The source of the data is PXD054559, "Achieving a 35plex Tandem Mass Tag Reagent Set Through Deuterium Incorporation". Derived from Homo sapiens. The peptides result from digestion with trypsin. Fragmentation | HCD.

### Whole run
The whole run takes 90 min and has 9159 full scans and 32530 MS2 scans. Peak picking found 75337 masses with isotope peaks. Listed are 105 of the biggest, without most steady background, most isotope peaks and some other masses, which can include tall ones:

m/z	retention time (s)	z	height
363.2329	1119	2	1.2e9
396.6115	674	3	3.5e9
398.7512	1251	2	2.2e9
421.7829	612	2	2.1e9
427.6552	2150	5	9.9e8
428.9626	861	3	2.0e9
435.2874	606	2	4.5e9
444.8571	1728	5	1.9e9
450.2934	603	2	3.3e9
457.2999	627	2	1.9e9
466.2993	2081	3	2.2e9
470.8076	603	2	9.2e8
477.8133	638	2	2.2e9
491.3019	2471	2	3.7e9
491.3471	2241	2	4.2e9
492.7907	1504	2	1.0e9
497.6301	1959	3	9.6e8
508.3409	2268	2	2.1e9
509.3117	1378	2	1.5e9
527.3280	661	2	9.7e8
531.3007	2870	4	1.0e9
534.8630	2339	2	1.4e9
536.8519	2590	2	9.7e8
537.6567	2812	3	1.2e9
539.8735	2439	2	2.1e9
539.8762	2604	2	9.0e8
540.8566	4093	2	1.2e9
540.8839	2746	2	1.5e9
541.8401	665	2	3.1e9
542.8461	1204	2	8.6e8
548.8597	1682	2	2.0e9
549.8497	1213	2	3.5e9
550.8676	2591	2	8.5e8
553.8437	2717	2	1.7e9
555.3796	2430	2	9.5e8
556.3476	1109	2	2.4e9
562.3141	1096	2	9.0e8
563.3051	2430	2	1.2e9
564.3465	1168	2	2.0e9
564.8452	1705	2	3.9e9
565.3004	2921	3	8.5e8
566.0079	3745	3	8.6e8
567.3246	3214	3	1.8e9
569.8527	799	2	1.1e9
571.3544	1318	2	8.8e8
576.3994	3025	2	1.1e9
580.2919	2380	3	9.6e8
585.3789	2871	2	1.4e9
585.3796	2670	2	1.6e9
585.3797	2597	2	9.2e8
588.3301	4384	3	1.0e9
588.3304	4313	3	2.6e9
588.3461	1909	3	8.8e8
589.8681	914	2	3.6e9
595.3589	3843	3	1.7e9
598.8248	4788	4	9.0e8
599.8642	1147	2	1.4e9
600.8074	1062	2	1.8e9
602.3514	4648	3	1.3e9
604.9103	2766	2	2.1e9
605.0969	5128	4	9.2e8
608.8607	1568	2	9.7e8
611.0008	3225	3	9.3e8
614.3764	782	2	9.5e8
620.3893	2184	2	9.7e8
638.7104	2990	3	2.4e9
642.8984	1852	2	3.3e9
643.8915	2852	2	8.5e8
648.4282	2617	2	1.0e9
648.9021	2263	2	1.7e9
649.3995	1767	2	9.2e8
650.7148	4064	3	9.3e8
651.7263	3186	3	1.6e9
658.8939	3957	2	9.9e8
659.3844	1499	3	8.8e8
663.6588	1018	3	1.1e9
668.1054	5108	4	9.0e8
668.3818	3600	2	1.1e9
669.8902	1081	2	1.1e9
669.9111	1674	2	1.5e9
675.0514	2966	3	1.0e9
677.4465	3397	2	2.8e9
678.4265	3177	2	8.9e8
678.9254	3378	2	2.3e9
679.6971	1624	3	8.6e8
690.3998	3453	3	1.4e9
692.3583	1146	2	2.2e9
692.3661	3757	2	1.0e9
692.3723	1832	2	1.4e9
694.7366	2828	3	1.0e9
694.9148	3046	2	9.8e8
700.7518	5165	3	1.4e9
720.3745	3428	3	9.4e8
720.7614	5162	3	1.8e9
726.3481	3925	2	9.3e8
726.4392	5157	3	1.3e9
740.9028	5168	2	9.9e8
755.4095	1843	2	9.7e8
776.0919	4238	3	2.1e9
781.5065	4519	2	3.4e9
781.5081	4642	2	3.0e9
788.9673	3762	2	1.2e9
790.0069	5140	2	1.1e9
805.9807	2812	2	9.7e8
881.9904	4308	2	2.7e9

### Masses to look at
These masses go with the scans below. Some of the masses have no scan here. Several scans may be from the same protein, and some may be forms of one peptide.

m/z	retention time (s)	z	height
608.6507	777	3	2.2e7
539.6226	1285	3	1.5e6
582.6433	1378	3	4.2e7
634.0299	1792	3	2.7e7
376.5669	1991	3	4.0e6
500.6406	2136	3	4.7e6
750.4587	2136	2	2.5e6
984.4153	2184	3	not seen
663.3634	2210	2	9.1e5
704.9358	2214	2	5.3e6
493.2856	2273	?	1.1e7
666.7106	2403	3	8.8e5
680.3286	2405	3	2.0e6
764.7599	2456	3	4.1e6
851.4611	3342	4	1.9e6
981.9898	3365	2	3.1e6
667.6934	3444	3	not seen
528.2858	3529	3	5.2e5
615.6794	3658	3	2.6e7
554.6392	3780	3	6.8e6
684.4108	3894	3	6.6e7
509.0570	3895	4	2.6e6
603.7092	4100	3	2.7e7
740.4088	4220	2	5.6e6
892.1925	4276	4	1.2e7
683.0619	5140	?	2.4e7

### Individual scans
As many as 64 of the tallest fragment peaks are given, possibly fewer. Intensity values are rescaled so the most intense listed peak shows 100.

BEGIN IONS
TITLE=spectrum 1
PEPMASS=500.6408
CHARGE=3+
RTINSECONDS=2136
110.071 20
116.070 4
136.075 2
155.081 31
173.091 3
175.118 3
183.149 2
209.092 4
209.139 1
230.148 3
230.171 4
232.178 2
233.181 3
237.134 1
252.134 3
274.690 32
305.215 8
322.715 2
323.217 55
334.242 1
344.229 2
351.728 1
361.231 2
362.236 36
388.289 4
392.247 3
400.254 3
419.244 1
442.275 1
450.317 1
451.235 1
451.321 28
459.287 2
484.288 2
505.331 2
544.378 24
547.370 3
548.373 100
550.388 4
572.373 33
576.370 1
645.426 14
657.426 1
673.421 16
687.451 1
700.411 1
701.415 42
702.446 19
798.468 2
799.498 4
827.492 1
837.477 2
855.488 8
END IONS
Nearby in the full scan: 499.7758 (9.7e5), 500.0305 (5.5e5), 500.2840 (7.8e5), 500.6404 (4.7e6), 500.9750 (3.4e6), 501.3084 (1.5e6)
Peptide: (+304.21)-GPLEPGPPK(+304.21) (prob. 99%)
From: RanBP-type and C3HC4-type zinc finger-containing protein 1 (RBCK1, Q9BYM8)
Ion assignments:
155.081	int(PG)
252.134	int(PGP)
274.690	y2++
305.215	whole tag
323.217	y3++
334.242	a1
351.728	y4++
362.236	b1
400.254	y5++
451.321	y1
459.287	b2
544.378	a3
548.373	y2
572.373	b3
645.426	y3
673.421	a4
701.415	b4
702.446	y4
798.468	b5
799.498	y5
827.492	a6
837.477	b6-H2O
855.488	b6

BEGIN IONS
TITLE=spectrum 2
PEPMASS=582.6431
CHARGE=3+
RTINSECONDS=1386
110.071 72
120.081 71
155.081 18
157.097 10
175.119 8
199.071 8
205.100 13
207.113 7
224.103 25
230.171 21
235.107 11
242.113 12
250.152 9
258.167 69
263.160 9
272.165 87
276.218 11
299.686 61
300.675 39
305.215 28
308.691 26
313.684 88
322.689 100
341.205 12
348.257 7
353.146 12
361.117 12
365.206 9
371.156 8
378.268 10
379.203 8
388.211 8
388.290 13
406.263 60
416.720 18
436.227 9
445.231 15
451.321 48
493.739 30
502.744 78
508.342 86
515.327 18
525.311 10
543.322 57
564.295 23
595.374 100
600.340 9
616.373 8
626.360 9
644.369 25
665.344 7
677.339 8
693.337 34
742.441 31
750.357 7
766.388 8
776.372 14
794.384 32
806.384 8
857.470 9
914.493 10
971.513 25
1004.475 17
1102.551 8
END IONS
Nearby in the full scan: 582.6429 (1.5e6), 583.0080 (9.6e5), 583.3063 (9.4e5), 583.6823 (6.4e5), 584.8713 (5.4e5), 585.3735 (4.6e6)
Peptide: (+304.21)-THTMGGDFSGK(+304.21) (prob. 99%)
From: Kinesin-like protein KIF2A (KIF2A, O00139)
Ion assignments:
110.071	imm(H)
120.081	imm(F)
207.113	int(FS-CO)
235.107	int(FS)
263.160	b2-H2O++
272.165	b2++
305.215	whole tag
313.684	b3-H2O++
322.689	b3++
361.117	int(MGGD)
378.268	a1
379.203	b4-H2O++
388.211	b4++
406.263	b1
416.720	b5++
436.227	b6-H2O++
445.231	b6++
451.321	y1
493.739	b7-H2O++
502.744	b7++
508.342	y2
515.327	a2
525.311	b2-H2O
543.322	b2
595.374	y3
616.373	a3
626.360	b3-H2O
644.369	b3
742.441	y4
857.470	y5
914.493	y6
971.513	y7
1004.475	b7
1102.551	y8

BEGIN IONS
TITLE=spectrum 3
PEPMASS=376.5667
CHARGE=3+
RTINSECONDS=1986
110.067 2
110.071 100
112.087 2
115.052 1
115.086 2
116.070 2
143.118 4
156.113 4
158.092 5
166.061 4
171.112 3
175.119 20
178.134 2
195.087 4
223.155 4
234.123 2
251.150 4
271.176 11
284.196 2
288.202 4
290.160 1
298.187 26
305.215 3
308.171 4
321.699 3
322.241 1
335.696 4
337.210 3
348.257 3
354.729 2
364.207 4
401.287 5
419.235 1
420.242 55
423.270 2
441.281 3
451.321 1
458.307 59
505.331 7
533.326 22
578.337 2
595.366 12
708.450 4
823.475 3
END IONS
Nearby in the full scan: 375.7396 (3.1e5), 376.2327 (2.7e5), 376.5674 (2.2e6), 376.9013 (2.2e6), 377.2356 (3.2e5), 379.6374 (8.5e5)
Peptide: (+304.21)-DLHGILR (prob. 99%)
From: Protein TASOR 2 (TASOR2, Q5VWN6)
Ion assignments:
110.071	imm(H)
112.087	imm(R-NH3)
143.118	int(GI-CO)
158.092	y1-NH3
171.112	int(GI)
175.119	y1
195.087	int(HG)
223.155	int(LH-CO)
251.150	int(LH)
271.176	y2-NH3
284.196	int(GIL)
288.202	y2
298.187	y5++
305.215	whole tag
308.171	int(LHG)
335.696	b3++
354.729	y6++
364.207	b4++
401.287	y3
420.242	b1
441.281	y4-NH3
458.307	y4
505.331	a2
533.326	b2
578.337	y5-NH3
595.366	y5
708.450	y6

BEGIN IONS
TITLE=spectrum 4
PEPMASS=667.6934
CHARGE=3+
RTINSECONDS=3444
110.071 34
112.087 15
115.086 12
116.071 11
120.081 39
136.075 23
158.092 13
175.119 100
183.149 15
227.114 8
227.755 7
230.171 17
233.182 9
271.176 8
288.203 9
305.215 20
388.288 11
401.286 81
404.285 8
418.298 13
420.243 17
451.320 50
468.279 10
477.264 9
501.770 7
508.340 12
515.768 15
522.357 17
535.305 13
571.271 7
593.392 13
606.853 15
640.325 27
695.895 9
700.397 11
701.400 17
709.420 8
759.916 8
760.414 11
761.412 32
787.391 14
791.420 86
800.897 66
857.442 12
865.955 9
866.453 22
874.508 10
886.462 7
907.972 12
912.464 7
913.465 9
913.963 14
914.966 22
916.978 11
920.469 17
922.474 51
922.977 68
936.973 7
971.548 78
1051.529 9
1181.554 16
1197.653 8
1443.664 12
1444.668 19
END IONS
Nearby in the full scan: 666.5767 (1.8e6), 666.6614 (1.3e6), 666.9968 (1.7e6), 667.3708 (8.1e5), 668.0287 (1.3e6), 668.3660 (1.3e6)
Peptide: (+304.21)-DGYFSRPIGSTDLLR (prob. 99%)
From: Autophagy-related protein 2 homolog A (ATG2A, Q2TAZ0)
Ion assignments:
112.087	imm(R-NH3)
120.081	imm(F)
136.075	imm(Y)
158.092	y1-NH3
175.119	y1
271.176	y2-NH3
288.203	y2
305.215	whole tag
401.286	y3
420.243	b1
477.264	b2
515.768	b6++
571.271	int(PIGSTD)
640.325	b3
761.412	y7
787.391	b4
791.420	y14++
800.897	b12++
857.442	b13++
874.508	y8
971.548	y9
1197.653	y11-NH3

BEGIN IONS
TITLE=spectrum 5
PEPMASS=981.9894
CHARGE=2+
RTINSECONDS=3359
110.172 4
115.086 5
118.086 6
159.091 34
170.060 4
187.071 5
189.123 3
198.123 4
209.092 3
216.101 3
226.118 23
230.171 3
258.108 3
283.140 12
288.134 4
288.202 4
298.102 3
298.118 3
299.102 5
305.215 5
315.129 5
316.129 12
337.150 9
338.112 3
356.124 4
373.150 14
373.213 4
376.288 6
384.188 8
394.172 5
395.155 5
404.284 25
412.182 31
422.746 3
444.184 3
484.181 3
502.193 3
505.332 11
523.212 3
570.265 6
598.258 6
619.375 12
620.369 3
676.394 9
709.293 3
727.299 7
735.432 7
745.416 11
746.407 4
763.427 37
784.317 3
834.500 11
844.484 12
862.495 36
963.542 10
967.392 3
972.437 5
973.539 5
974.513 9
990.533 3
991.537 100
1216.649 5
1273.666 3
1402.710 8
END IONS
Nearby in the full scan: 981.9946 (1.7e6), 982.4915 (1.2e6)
Peptide: (+304.21)-VTNGSVEPQGEWEGAV (prob. 99%)
From: Protein GPR107 (GPR107, Q5VW38)
Ion assignments:
118.086	y1
159.091	imm(W)
187.071	int(GE)
189.123	y2
198.123	int(PQ-CO)
226.118	int(PQ)
258.108	int(EGA)
283.140	int(PQG)
288.134	int(EW-CO)
298.118	int(EW-H2O)
305.215	whole tag
315.129	int(QGE)
316.129	int(EW)
373.150	int(GEW)
376.288	a1
404.284	b1
412.182	int(EPQG)
444.184	int(WEGA)
502.193	int(GEWE)
505.332	b2
598.258	int(PQGEW)
619.375	b3
676.394	b4
727.299	int(PQGEWE)
735.432	a5
745.416	b5-H2O
746.407	b5-NH3
763.427	b5
834.500	a6
844.484	b6-H2O
862.495	b6
963.542	a7
972.437	y9
974.513	b7-NH3
991.537	b7
1216.649	b9
1273.666	b10
1402.710	b11

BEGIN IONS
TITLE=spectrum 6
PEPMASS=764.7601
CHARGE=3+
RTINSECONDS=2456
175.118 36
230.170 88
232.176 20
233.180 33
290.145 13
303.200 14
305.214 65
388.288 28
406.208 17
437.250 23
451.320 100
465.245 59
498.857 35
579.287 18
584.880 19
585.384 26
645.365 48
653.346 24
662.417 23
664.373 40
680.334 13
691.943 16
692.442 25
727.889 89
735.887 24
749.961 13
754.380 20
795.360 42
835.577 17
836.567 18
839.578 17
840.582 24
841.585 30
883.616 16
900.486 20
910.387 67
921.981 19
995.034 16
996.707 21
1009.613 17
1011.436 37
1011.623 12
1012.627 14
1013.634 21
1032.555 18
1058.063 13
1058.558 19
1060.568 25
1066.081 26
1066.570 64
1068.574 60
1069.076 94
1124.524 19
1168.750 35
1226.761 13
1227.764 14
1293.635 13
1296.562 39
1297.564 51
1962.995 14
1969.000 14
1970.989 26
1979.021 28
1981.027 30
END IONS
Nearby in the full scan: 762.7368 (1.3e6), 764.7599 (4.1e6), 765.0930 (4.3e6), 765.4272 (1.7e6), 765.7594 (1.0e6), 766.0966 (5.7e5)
Peptide: (+304.21)-C(+57.02)NTDDTIGDLK(+304.21)K(+304.21) (prob. 99%)
From: Ubiquitin-like protein 5 (UBL5, Q9BZL1)
Ion assignments:
305.214	whole tag
437.250	a1
451.320	y1
465.245	b1
498.857	y3++
579.287	b2
584.880	y5++
585.384	y5++ iso1
680.334	b3
691.943	y7++
692.442	y7++ iso1
795.360	b4
883.616	y2
910.387	b5
996.707	y3
1011.436	b6
1124.524	b7
1168.750	y5
1296.562	b9
1297.564	b9 iso1

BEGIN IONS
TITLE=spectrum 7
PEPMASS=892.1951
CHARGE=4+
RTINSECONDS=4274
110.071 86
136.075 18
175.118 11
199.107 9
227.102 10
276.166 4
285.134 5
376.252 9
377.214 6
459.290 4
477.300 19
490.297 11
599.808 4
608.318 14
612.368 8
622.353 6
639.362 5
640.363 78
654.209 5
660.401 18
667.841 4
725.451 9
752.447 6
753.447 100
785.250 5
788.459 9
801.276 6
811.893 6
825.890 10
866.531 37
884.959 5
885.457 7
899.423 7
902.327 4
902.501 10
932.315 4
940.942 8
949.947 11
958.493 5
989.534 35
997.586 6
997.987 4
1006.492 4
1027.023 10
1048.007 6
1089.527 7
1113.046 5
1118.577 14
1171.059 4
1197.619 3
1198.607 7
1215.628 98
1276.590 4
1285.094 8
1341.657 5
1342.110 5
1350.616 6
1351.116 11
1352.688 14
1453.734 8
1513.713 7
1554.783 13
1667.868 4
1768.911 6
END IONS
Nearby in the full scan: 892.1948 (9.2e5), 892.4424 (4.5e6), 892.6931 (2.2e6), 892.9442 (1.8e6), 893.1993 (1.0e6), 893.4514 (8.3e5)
Peptide: (+304.21)-ATYLIMGGDDGDHFTITTHPESNQGILTTR (prob. 99%)
From: Cadherin-3 (CDH3, P22223)
Ion assignments:
110.071	imm(H)
136.075	imm(Y)
175.118	y1
199.107	int(PE-CO)
227.102	int(PE)
276.166	y2
285.134	int(HF)
376.252	b1
377.214	y3
459.290	b2-H2O
477.300	b2
490.297	y4
599.808	y11-NH3++
608.318	y11++
612.368	a3
622.353	b3-H2O
640.363	b3
660.401	y6
667.841	y12-H2O++
725.451	a4
753.447	b4
788.459	y7
825.890	b13++
866.531	b5
884.959	y16++
885.457	y16++ iso1
899.423	b14++
902.501	y8
940.942	b15-H2O++
949.947	b15++
958.493	y17++
989.534	y9
1006.492	b16++
1027.023	y18++
1048.007	b17-H2O++
1113.046	y20++
1118.577	y10
1197.619	y11-H2O
1198.607	y11-NH3
1215.628	y11
1276.590	y24-NH3++
1285.094	y24++
1341.657	b10
1342.110	y25-NH3++
1350.616	y25++
1351.116	y25++ iso1
1352.688	y12
1453.734	y13
1513.713	b12
1554.783	y14
1667.868	y15
1768.911	y16

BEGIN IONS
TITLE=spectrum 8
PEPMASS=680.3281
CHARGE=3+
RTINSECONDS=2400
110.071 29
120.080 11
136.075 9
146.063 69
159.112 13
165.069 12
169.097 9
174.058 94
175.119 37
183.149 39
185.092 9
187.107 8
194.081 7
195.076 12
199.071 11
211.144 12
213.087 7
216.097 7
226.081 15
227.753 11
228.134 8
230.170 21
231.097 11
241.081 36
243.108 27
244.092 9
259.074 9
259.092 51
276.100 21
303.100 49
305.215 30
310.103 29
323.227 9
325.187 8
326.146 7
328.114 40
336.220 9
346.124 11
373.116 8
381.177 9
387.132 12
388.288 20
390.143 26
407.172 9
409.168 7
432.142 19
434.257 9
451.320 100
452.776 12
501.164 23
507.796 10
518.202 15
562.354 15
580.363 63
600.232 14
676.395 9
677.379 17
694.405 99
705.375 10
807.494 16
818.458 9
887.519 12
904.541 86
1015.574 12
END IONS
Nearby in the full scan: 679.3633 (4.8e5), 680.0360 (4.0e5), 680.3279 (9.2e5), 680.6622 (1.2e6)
Peptide: (+42.01)-MEESVNQM(+15.99)QPLNEK(+304.21) (prob. 99%)
From: RNA-binding protein RO60 (RO60, P10155)
Ion assignments:
146.063	a1
159.112	int(SV-CO)
169.097	int(SV-H2O)
174.058	b1
183.149	int(PL-CO)
187.107	int(SV)
211.144	int(PL)
216.097	int(NE-CO)
226.081	int(NE-H2O)
228.134	int(LN)
231.097	int(EE-CO)
241.081	int(EE-H2O)
243.108	int(NQ)
244.092	int(NE)
259.092	int(EE)
276.100	int(QM(+15.99))
303.100	b2
305.215	whole tag
325.187	int(PLN)
328.114	int(EES-H2O)
346.124	int(EES)
390.143	int(NQM(+15.99))
432.142	b3
451.320	y1
452.776	y5++
501.164	b4-H2O
507.796	y6-H2O++
518.202	int(NQM(+15.99)Q)
562.354	y2-H2O
580.363	y2
600.232	b5-H2O
676.395	y3-H2O
677.379	y3-NH3
694.405	y3
807.494	y4
887.519	y5-NH3
904.541	y5
1015.574	y6-NH3

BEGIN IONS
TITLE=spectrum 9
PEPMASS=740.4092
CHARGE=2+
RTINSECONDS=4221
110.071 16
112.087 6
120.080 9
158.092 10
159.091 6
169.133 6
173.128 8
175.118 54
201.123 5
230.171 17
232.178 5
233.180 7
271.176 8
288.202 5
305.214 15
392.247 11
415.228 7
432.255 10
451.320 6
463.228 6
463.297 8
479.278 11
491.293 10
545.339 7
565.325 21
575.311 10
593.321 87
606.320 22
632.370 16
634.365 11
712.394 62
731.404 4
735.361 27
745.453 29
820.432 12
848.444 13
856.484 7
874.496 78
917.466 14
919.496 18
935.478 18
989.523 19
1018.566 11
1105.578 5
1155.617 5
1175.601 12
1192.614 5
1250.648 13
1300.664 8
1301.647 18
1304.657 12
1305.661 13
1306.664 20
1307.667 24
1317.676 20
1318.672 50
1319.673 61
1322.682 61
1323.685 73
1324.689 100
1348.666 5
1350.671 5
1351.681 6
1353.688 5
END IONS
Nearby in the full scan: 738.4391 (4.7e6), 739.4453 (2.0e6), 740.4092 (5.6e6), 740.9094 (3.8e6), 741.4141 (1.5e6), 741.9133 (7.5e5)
Peptide: (+304.21)-WDEISIGSLR (prob. 99%)
From: Molybdenum cofactor sulfurase (MOCOS, Q96EN8)
Ion assignments:
112.087	imm(R-NH3)
158.092	y1-NH3
159.091	imm(W)
175.118	y1
271.176	y2-NH3
288.202	y2
305.214	whole tag
415.228	y4-NH3
432.255	y4
463.297	a1
491.293	b1
545.339	y5
606.320	b2
632.370	y6
731.404	precursor-H2O++
735.361	b3
745.453	y7
848.444	b4
856.484	y8-H2O
874.496	y8
917.466	b5-H2O
935.478	b5
989.523	y9
1105.578	b7
1192.614	b8

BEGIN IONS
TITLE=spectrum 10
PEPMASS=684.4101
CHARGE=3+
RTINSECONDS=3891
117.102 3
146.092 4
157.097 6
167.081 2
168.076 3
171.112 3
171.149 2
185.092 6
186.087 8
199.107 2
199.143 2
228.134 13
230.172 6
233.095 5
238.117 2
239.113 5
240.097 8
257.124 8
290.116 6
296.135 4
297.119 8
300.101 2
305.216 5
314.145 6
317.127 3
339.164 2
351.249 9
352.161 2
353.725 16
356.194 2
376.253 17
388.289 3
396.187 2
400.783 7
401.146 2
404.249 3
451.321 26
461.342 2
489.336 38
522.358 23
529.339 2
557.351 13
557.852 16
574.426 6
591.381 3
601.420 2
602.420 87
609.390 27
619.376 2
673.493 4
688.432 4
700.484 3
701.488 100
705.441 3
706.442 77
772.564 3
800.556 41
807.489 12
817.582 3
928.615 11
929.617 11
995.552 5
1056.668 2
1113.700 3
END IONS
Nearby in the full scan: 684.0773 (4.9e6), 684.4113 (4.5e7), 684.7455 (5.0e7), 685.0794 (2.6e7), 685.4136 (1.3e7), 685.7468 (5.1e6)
Peptide: (+304.21)-ALIVVQQGMTPSAK(+304.21) (prob. 99%)
From: DNA-directed RNA polymerases I, II, and III subunit RPABC1 (POLR2E, P19388)
Ion assignments:
157.097	int(PS-CO)
167.081	int(PS-H2O)
171.112	int(TP-CO)
171.149	int(VV-CO)
185.092	int(PS)
186.087	int(QG)
199.107	int(TP)
199.143	int(VV)
228.134	int(VQ)
233.095	int(MT)
257.124	int(QQ)
290.116	int(GMT)
305.216	whole tag
314.145	int(QQG)
317.127	int(QGM)
353.725	y4++
356.194	int(VQQ)
376.253	b1
404.249	y5++
451.321	y1
461.342	a2
489.336	b2
522.358	y2
574.426	a3
591.381	y3-H2O
602.420	b3
609.390	y3
673.493	a4
688.432	y4-H2O
701.488	b4
706.442	y4
772.564	a5
800.556	b5
807.489	y5
928.615	b6
929.617	b6 iso1
995.552	y7
1056.668	b7
1113.700	b8

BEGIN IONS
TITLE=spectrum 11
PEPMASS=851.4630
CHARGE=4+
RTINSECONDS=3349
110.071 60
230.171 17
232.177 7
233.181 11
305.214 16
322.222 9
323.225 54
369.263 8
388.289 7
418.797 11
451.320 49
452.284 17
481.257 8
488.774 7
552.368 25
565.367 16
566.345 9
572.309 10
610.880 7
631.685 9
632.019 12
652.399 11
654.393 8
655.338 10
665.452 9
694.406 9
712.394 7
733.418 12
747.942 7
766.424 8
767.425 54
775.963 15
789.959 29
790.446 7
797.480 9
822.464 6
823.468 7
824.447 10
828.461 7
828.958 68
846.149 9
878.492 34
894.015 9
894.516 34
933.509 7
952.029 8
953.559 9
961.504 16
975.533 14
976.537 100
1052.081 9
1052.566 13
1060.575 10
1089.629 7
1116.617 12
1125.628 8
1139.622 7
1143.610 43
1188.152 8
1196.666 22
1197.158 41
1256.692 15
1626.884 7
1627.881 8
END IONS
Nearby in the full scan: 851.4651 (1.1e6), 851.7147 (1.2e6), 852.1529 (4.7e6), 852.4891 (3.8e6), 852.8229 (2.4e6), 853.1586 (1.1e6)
Peptide: (+304.21)-K(+304.21)VPSEASFSDVHLEEGESNSLTK(+304.21) (prob. 99%)
From: Conserved oligomeric Golgi complex subunit 3 (COG3, Q96JB2)
Ion assignments:
110.071	imm(H)
305.214	whole tag
369.263	b1++
418.797	b2++
451.320	y1
552.368	y2
610.880	b6++
631.685	b12+++
632.019	b12+++ iso1
654.393	b7++
665.452	y3
712.394	b14+++
828.958	b10++
878.492	b11++
953.559	y6
1139.622	y8

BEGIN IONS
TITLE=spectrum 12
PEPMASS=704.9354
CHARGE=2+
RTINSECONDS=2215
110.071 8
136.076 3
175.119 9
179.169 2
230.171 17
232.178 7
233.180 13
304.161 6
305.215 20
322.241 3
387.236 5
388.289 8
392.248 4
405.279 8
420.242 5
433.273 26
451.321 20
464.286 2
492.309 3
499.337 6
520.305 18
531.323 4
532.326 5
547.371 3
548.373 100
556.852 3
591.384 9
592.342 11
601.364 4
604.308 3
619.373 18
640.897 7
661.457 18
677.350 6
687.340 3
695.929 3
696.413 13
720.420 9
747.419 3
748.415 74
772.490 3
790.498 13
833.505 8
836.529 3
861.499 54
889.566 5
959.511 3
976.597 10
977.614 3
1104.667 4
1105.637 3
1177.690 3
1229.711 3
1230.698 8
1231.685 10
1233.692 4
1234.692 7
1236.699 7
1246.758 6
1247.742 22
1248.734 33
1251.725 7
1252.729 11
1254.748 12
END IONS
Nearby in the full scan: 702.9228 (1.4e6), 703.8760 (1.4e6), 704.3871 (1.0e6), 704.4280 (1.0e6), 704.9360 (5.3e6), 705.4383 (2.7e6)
Peptide: (+304.21)-QSVELPK(+304.21) (prob. 99%)
From: Taperin (TPRN, Q4KMQ1)
Ion assignments:
305.215	whole tag
387.236	y4-NH3++
405.279	a1
433.273	b1
451.321	y1
492.309	a2
520.305	b2
548.373	y2
601.364	b3-H2O
619.373	b3
661.457	y3
695.929	precursor-H2O++
720.420	a4
748.415	b4
772.490	y4-H2O
790.498	y4
833.505	a5
861.499	b5
889.566	y5
976.597	y6

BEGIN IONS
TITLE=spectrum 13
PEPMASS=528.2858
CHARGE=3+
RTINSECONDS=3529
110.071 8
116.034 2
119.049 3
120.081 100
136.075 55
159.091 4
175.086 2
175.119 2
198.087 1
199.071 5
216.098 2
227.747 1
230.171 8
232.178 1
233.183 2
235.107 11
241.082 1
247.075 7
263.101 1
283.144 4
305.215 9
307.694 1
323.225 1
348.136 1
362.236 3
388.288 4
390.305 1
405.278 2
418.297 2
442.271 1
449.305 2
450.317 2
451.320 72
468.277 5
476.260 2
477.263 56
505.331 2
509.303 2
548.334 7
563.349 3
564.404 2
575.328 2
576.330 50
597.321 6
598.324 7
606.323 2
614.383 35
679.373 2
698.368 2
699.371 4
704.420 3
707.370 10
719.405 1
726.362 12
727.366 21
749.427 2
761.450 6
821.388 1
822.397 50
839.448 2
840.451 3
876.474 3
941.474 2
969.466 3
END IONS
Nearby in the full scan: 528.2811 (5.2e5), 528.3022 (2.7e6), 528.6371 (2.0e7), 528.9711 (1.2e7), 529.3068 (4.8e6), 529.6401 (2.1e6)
Peptide: (+304.21)-GDVMDFYK(+304.21) (prob. 99%)
From: Glucocorticoid receptor (NR3C1, P04150)
Ion assignments:
120.081	imm(F)
136.075	imm(Y)
235.107	int(DF-CO)
247.075	int(MD)
263.101	int(DF)
305.215	whole tag
307.694	y2++
362.236	b1
451.320	y1
477.263	b2
548.334	a3
576.330	b3
614.383	y2
679.373	a4
707.370	b4
761.450	y3
822.397	b5
876.474	y4
941.474	a6
969.466	b6

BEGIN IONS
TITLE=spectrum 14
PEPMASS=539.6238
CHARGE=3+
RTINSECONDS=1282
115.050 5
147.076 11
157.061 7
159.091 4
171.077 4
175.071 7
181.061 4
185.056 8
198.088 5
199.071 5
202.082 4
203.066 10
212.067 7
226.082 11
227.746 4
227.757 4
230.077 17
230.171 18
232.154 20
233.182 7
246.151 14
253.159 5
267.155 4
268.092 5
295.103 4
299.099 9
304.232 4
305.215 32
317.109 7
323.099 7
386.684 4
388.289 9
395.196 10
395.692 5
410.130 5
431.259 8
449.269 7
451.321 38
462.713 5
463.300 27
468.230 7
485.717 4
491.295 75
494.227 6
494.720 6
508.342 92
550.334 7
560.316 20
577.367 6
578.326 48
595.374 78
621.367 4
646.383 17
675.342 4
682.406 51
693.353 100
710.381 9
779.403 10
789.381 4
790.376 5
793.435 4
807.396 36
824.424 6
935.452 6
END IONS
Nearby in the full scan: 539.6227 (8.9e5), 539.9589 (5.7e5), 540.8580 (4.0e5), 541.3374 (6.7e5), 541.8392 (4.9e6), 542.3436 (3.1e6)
Peptide: (+304.21)-WSDNQSSGK(+304.21) (prob. 99%)
From: Ribonuclease 3 (DROSHA, Q9NRR4)
Ion assignments:
147.076	int(SS-CO)
157.061	int(SS-H2O)
159.091	imm(W)
175.071	int(SS)
185.056	int(SD-H2O)
202.082	int(DN-CO)
203.066	int(SD)
230.077	int(DN)
299.099	int(SDN-H2O)
305.215	whole tag
317.109	int(SDN)
451.321	y1
463.300	a1
491.295	b1
508.342	y2
550.334	a2
560.316	b2-H2O
577.367	y3-H2O
578.326	b2
595.374	y3
675.342	b3-H2O
682.406	y4
693.353	b3
779.403	a4
789.381	b4-H2O
790.376	b4-NH3
793.435	y5-NH3
807.396	b4
935.452	b5

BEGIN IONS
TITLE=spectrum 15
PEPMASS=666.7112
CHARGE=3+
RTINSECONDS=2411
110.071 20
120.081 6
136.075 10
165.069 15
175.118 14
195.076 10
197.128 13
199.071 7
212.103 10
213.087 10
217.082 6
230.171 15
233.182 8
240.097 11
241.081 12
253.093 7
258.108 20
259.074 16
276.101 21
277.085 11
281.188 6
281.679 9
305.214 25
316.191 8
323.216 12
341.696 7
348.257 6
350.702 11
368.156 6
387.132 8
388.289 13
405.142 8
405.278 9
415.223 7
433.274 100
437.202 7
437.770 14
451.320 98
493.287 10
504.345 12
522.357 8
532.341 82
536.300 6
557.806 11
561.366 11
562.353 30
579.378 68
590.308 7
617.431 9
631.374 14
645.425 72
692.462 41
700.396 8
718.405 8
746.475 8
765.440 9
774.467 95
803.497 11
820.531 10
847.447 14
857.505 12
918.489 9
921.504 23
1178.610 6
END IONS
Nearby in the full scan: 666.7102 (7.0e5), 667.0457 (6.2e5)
Peptide: (+304.21)-QVLEM(+15.99)QEQLQK(+304.21) (prob. 99%)
From: V-type proton ATPase 116 kDa subunit a 2 (ATP6V0A2, Q9Y487)
Ion assignments:
240.097	int(QE-H2O)
258.108	int(QE)
259.074	int(EM(+15.99)-H2O)
276.101	int(M(+15.99)Q)
277.085	int(EM(+15.99))
281.679	y2-NH3++
305.214	whole tag
387.132	int(EM(+15.99)Q-H2O)
405.142	int(EM(+15.99)Q)
405.278	a1
433.274	b1
451.320	y1
504.345	a2
532.341	b2
561.366	y2-H2O
562.353	y2-NH3
579.378	y2
617.431	a3
645.425	b3
692.462	y3
746.475	a4
774.467	b4
803.497	y4-NH3
857.505	b5-CH4SO
921.504	b5
1178.610	b7

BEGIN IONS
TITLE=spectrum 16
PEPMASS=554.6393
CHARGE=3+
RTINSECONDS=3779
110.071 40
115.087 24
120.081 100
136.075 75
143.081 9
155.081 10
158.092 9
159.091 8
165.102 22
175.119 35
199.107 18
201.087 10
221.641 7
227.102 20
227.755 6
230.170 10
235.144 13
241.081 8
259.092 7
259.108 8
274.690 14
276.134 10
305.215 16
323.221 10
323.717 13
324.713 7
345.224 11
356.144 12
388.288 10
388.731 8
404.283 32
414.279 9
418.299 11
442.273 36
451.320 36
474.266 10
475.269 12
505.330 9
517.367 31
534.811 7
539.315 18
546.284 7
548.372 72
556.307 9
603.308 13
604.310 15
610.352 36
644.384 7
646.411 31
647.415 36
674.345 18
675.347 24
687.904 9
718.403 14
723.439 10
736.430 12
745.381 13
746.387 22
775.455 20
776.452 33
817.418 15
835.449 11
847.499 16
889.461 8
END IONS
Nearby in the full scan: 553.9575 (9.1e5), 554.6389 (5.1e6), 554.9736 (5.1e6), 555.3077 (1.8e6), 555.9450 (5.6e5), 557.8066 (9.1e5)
Peptide: (+304.21)-VLEEAAAAEEGLR (prob. 99%)
From: Death-associated protein kinase 3 (DAPK3, O43293)
Ion assignments:
158.092	y1-NH3
175.119	y1
305.215	whole tag
345.224	y3
404.283	b1
474.266	y4
517.367	b2
603.308	y5
646.411	b3
674.345	y6
745.381	y7
775.455	b4

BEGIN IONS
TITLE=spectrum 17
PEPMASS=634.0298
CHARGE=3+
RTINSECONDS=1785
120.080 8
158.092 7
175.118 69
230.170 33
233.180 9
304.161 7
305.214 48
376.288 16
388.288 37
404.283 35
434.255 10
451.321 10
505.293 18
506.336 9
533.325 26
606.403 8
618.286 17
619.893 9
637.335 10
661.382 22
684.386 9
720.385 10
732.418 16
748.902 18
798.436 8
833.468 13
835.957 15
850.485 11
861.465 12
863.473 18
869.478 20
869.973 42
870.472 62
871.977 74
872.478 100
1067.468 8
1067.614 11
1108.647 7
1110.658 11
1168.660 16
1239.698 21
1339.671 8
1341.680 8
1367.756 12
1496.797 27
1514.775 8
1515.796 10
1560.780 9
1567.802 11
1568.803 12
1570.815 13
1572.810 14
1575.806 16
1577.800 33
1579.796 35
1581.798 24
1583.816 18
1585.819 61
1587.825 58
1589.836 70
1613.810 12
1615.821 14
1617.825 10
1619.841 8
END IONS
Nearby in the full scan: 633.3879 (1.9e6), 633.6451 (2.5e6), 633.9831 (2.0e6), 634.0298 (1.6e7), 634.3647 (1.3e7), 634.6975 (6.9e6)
Peptide: (+304.21)-VEQATK(+304.21)PSFER (prob. 99%)
From: RNA binding motif protein, X-linked-like-1 (RBMXL1, Q96E39)
Ion assignments:
120.080	imm(F)
158.092	y1-NH3
175.118	y1
304.161	y2
305.214	whole tag
376.288	a1
404.283	b1
533.325	b2
618.286	y5-NH3
661.382	b3
684.386	y9++
732.418	b4
748.902	y10++
833.468	b5
1067.614	y6
1168.660	y7
1239.698	y8
1367.756	y9
1496.797	y10

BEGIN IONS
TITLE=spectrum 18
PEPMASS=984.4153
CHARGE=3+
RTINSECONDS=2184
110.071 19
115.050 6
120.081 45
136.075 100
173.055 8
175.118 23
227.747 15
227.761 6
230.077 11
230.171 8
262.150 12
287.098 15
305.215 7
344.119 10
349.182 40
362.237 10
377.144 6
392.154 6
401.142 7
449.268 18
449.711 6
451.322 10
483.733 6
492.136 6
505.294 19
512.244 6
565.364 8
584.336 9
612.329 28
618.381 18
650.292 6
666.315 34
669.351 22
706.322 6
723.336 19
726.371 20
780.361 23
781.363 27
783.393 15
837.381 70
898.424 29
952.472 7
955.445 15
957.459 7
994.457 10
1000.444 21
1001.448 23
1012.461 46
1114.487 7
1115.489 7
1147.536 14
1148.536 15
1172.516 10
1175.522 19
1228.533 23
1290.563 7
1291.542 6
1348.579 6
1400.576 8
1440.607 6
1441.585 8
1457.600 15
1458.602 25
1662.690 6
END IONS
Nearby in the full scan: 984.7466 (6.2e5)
Peptide: (+304.21)-GSYGGGDGGYN(+0.98)GFGGDGGNYGGGPGYSSR (prob. 90%)
From: Heterogeneous nuclear ribonucleoprotein A3 (HNRNPA3, P51991)
Ion assignments:
115.050	int(GG)
120.081	imm(F)
136.075	imm(Y)
173.055	int(GD)
175.118	y1
230.077	int(GGD)
262.150	y2
287.098	int(GGGD)
305.215	whole tag
344.119	int(DGGN)
349.182	y3
362.237	b1
377.144	int(N(+0.98)GFG)
392.154	int(GGNY)
449.268	b2
512.244	y4
584.336	a3
612.329	b3
666.315	y6
669.351	b4
723.336	y7
726.371	b5
780.361	y8
783.393	b6
837.381	y9
898.424	b7
955.445	b8
994.457	b9-H2O
1000.444	y10
1001.448	y10 iso1
1012.461	b9
1114.487	y11
1115.489	y11 iso1
1147.536	a10
1148.536	a10 iso1
1175.522	b10
1228.533	y13
1290.563	b11
1400.576	y15
1457.600	y16
1458.602	y16 iso1

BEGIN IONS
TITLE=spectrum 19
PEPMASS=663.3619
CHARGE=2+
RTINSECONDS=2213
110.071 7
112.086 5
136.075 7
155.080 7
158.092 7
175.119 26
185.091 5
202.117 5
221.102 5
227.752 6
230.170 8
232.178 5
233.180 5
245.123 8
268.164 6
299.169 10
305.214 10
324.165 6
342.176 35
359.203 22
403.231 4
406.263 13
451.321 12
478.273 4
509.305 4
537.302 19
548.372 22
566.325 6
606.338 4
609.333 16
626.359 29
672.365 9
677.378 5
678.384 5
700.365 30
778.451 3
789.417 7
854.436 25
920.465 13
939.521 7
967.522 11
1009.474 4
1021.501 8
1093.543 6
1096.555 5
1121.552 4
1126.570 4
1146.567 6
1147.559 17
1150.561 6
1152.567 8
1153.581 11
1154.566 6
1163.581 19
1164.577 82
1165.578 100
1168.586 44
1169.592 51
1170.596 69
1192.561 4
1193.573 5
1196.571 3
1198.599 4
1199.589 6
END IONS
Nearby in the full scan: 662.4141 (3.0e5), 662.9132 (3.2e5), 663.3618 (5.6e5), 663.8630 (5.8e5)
Peptide: (+304.21)-TMYPGLPSR (prob. 99%)
From: Actin-related protein 2 (ACTR2, P61160)
Ion assignments:
112.086	imm(R-NH3)
136.075	imm(Y)
158.092	y1-NH3
175.119	y1
245.123	y2-NH3
268.164	int(PGL)
305.214	whole tag
342.176	y3-NH3
359.203	y3
406.263	b1
509.305	a2
537.302	b2
609.333	y6-NH3
626.359	y6
672.365	a3
700.365	b3
789.417	y7
854.436	b5
920.465	y8
939.521	a6
967.522	b6

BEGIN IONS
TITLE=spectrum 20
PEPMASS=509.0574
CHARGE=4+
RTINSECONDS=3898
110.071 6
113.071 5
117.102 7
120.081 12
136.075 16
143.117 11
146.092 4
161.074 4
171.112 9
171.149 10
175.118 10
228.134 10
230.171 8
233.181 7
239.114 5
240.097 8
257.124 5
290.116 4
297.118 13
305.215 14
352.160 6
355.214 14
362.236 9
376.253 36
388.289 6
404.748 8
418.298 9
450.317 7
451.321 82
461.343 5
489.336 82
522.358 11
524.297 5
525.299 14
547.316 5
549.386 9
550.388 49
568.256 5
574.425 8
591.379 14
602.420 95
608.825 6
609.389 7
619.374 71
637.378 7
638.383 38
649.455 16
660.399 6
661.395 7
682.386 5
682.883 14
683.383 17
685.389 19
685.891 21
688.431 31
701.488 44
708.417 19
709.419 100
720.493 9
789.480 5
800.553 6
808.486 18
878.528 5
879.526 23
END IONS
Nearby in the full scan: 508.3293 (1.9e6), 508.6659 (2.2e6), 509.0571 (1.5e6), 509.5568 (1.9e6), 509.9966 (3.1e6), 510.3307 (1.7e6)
Relative to scan 10, the neutral mass is about 18.01 Da lighter. Recurring here: that scan's b1, b2, b3, b4, b5, y1 and y2. Shifted by that mass: that scan's y3 to 591.379, y4 to 688.431, y5 to 789.480.
Peptide: (+304.21)-ALIVVQQGMTPS(-18.01)AK(+304.21) (prob. 75%) or (+304.21)-ALIVVQQGMT(-18.01)PSAK(+304.21) (prob. 10%)
The fragments leave the site open.
From: DNA-directed RNA polymerases I, II, and III subunit RPABC1 (POLR2E, P19388)
Ion assignments for the leading candidate:
290.116	int(GMT)
305.215	whole tag
376.253	b1
451.321	y1
461.343	a2
489.336	b2
522.358	y2
574.425	a3
591.379	y3
602.420	b3
608.825	y9-NH3++
688.431	y4
701.488	b4
789.480	y5
800.553	b5

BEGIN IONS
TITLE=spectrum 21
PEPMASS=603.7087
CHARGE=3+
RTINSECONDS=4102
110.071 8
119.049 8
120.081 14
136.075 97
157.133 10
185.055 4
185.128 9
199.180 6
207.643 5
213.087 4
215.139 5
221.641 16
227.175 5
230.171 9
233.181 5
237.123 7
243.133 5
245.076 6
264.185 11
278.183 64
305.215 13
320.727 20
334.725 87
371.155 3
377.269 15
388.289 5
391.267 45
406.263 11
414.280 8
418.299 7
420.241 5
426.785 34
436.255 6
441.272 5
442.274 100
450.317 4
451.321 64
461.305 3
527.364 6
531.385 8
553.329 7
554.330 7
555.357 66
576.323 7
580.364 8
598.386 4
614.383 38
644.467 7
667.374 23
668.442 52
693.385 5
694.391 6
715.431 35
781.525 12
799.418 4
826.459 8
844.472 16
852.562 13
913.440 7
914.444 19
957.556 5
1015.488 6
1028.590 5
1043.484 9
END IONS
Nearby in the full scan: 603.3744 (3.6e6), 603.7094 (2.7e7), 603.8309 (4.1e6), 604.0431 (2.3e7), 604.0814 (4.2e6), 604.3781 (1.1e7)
Peptide: (+304.21)-HILIALETYK(+304.21) (prob. 99%)
From: RNA-binding protein RO60 (RO60, P10155)
Ion assignments:
110.071	imm(H)
136.075	imm(Y)
157.133	int(IA-CO)
185.128	int(IA)
199.180	int(IL-CO)
215.139	int(LE-CO)
221.641	b1++
227.175	int(IL)
243.133	int(LE)
278.183	b2++
305.215	whole tag
334.725	b3++
391.267	b4++
414.280	a1
426.785	b5++
442.274	b1
451.321	y1
527.364	a2
555.357	b2
614.383	y2
668.442	b3
715.431	y3
781.525	b4
826.459	y4-H2O
844.472	y4
852.562	b5
957.556	y5
1028.590	y6

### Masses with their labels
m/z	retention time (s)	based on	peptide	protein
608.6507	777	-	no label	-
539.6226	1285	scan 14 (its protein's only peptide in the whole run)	(+304.21)-WSDNQSSGK(+304.21)	DROSHA (rests on one peptide)
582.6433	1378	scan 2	(+304.21)-THTMGGDFSGK(+304.21)	KIF2A
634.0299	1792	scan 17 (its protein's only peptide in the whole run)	(+304.21)-VEQATK(+304.21)PSFER	RBMXL1 (rests on one peptide)
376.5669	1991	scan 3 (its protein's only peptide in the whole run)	(+304.21)-DLHGILR	TASOR2 (rests on one peptide)
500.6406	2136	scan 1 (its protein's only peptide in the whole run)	(+304.21)-GPLEPGPPK(+304.21)	RBCK1 (rests on one peptide)
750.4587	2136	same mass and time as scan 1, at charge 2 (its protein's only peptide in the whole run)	(+304.21)-GPLEPGPPK(+304.21)	RBCK1 (rests on one peptide)
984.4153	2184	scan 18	(+304.21)-GSYGGGDGGYN(+0.98)GFGGDGGNYGGGPGYSSR	HNRNPA3
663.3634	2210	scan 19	(+304.21)-TMYPGLPSR	ACTR2
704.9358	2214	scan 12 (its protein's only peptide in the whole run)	(+304.21)-QSVELPK(+304.21)	TPRN (rests on one peptide)
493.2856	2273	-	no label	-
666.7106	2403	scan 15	(+304.21)-QVLEM(+15.99)QEQLQK(+304.21)	ATP6V0A2
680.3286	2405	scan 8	(+42.01)-MEESVNQM(+15.99)QPLNEK(+304.21)	RO60
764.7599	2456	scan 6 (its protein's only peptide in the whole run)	(+304.21)-C(+57.02)NTDDTIGDLK(+304.21)K(+304.21)	UBL5 (rests on one peptide)
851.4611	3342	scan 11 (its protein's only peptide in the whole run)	(+304.21)-K(+304.21)VPSEASFSDVHLEEGESNSLTK(+304.21)	COG3 (rests on one peptide)
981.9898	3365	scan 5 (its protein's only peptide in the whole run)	(+304.21)-VTNGSVEPQGEWEGAV	GPR107 (rests on one peptide)
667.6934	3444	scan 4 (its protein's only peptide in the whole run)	(+304.21)-DGYFSRPIGSTDLLR	ATG2A (rests on one peptide)
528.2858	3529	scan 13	(+304.21)-GDVMDFYK(+304.21)	NR3C1
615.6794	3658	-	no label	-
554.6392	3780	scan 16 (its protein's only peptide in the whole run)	(+304.21)-VLEEAAAAEEGLR	DAPK3 (rests on one peptide)
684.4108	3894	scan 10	(+304.21)-ALIVVQQGMTPSAK(+304.21)	POLR2E
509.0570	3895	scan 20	(+304.21)-ALIVVQQGMTPS(-18.01)AK(+304.21) (site uncertain)	POLR2E
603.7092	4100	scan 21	(+304.21)-HILIALETYK(+304.21)	RO60
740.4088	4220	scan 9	(+304.21)-WDEISIGSLR	MOCOS
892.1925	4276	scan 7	(+304.21)-ATYLIMGGDDGDHFTITTHPESNQGILTTR	CDH3
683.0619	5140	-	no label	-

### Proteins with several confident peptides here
- Scans 8 and 21: 2 peptides of RNA-binding protein RO60 (RO60, P10155). These scans cover residues 1-14 and 323-332 of its 538 residues.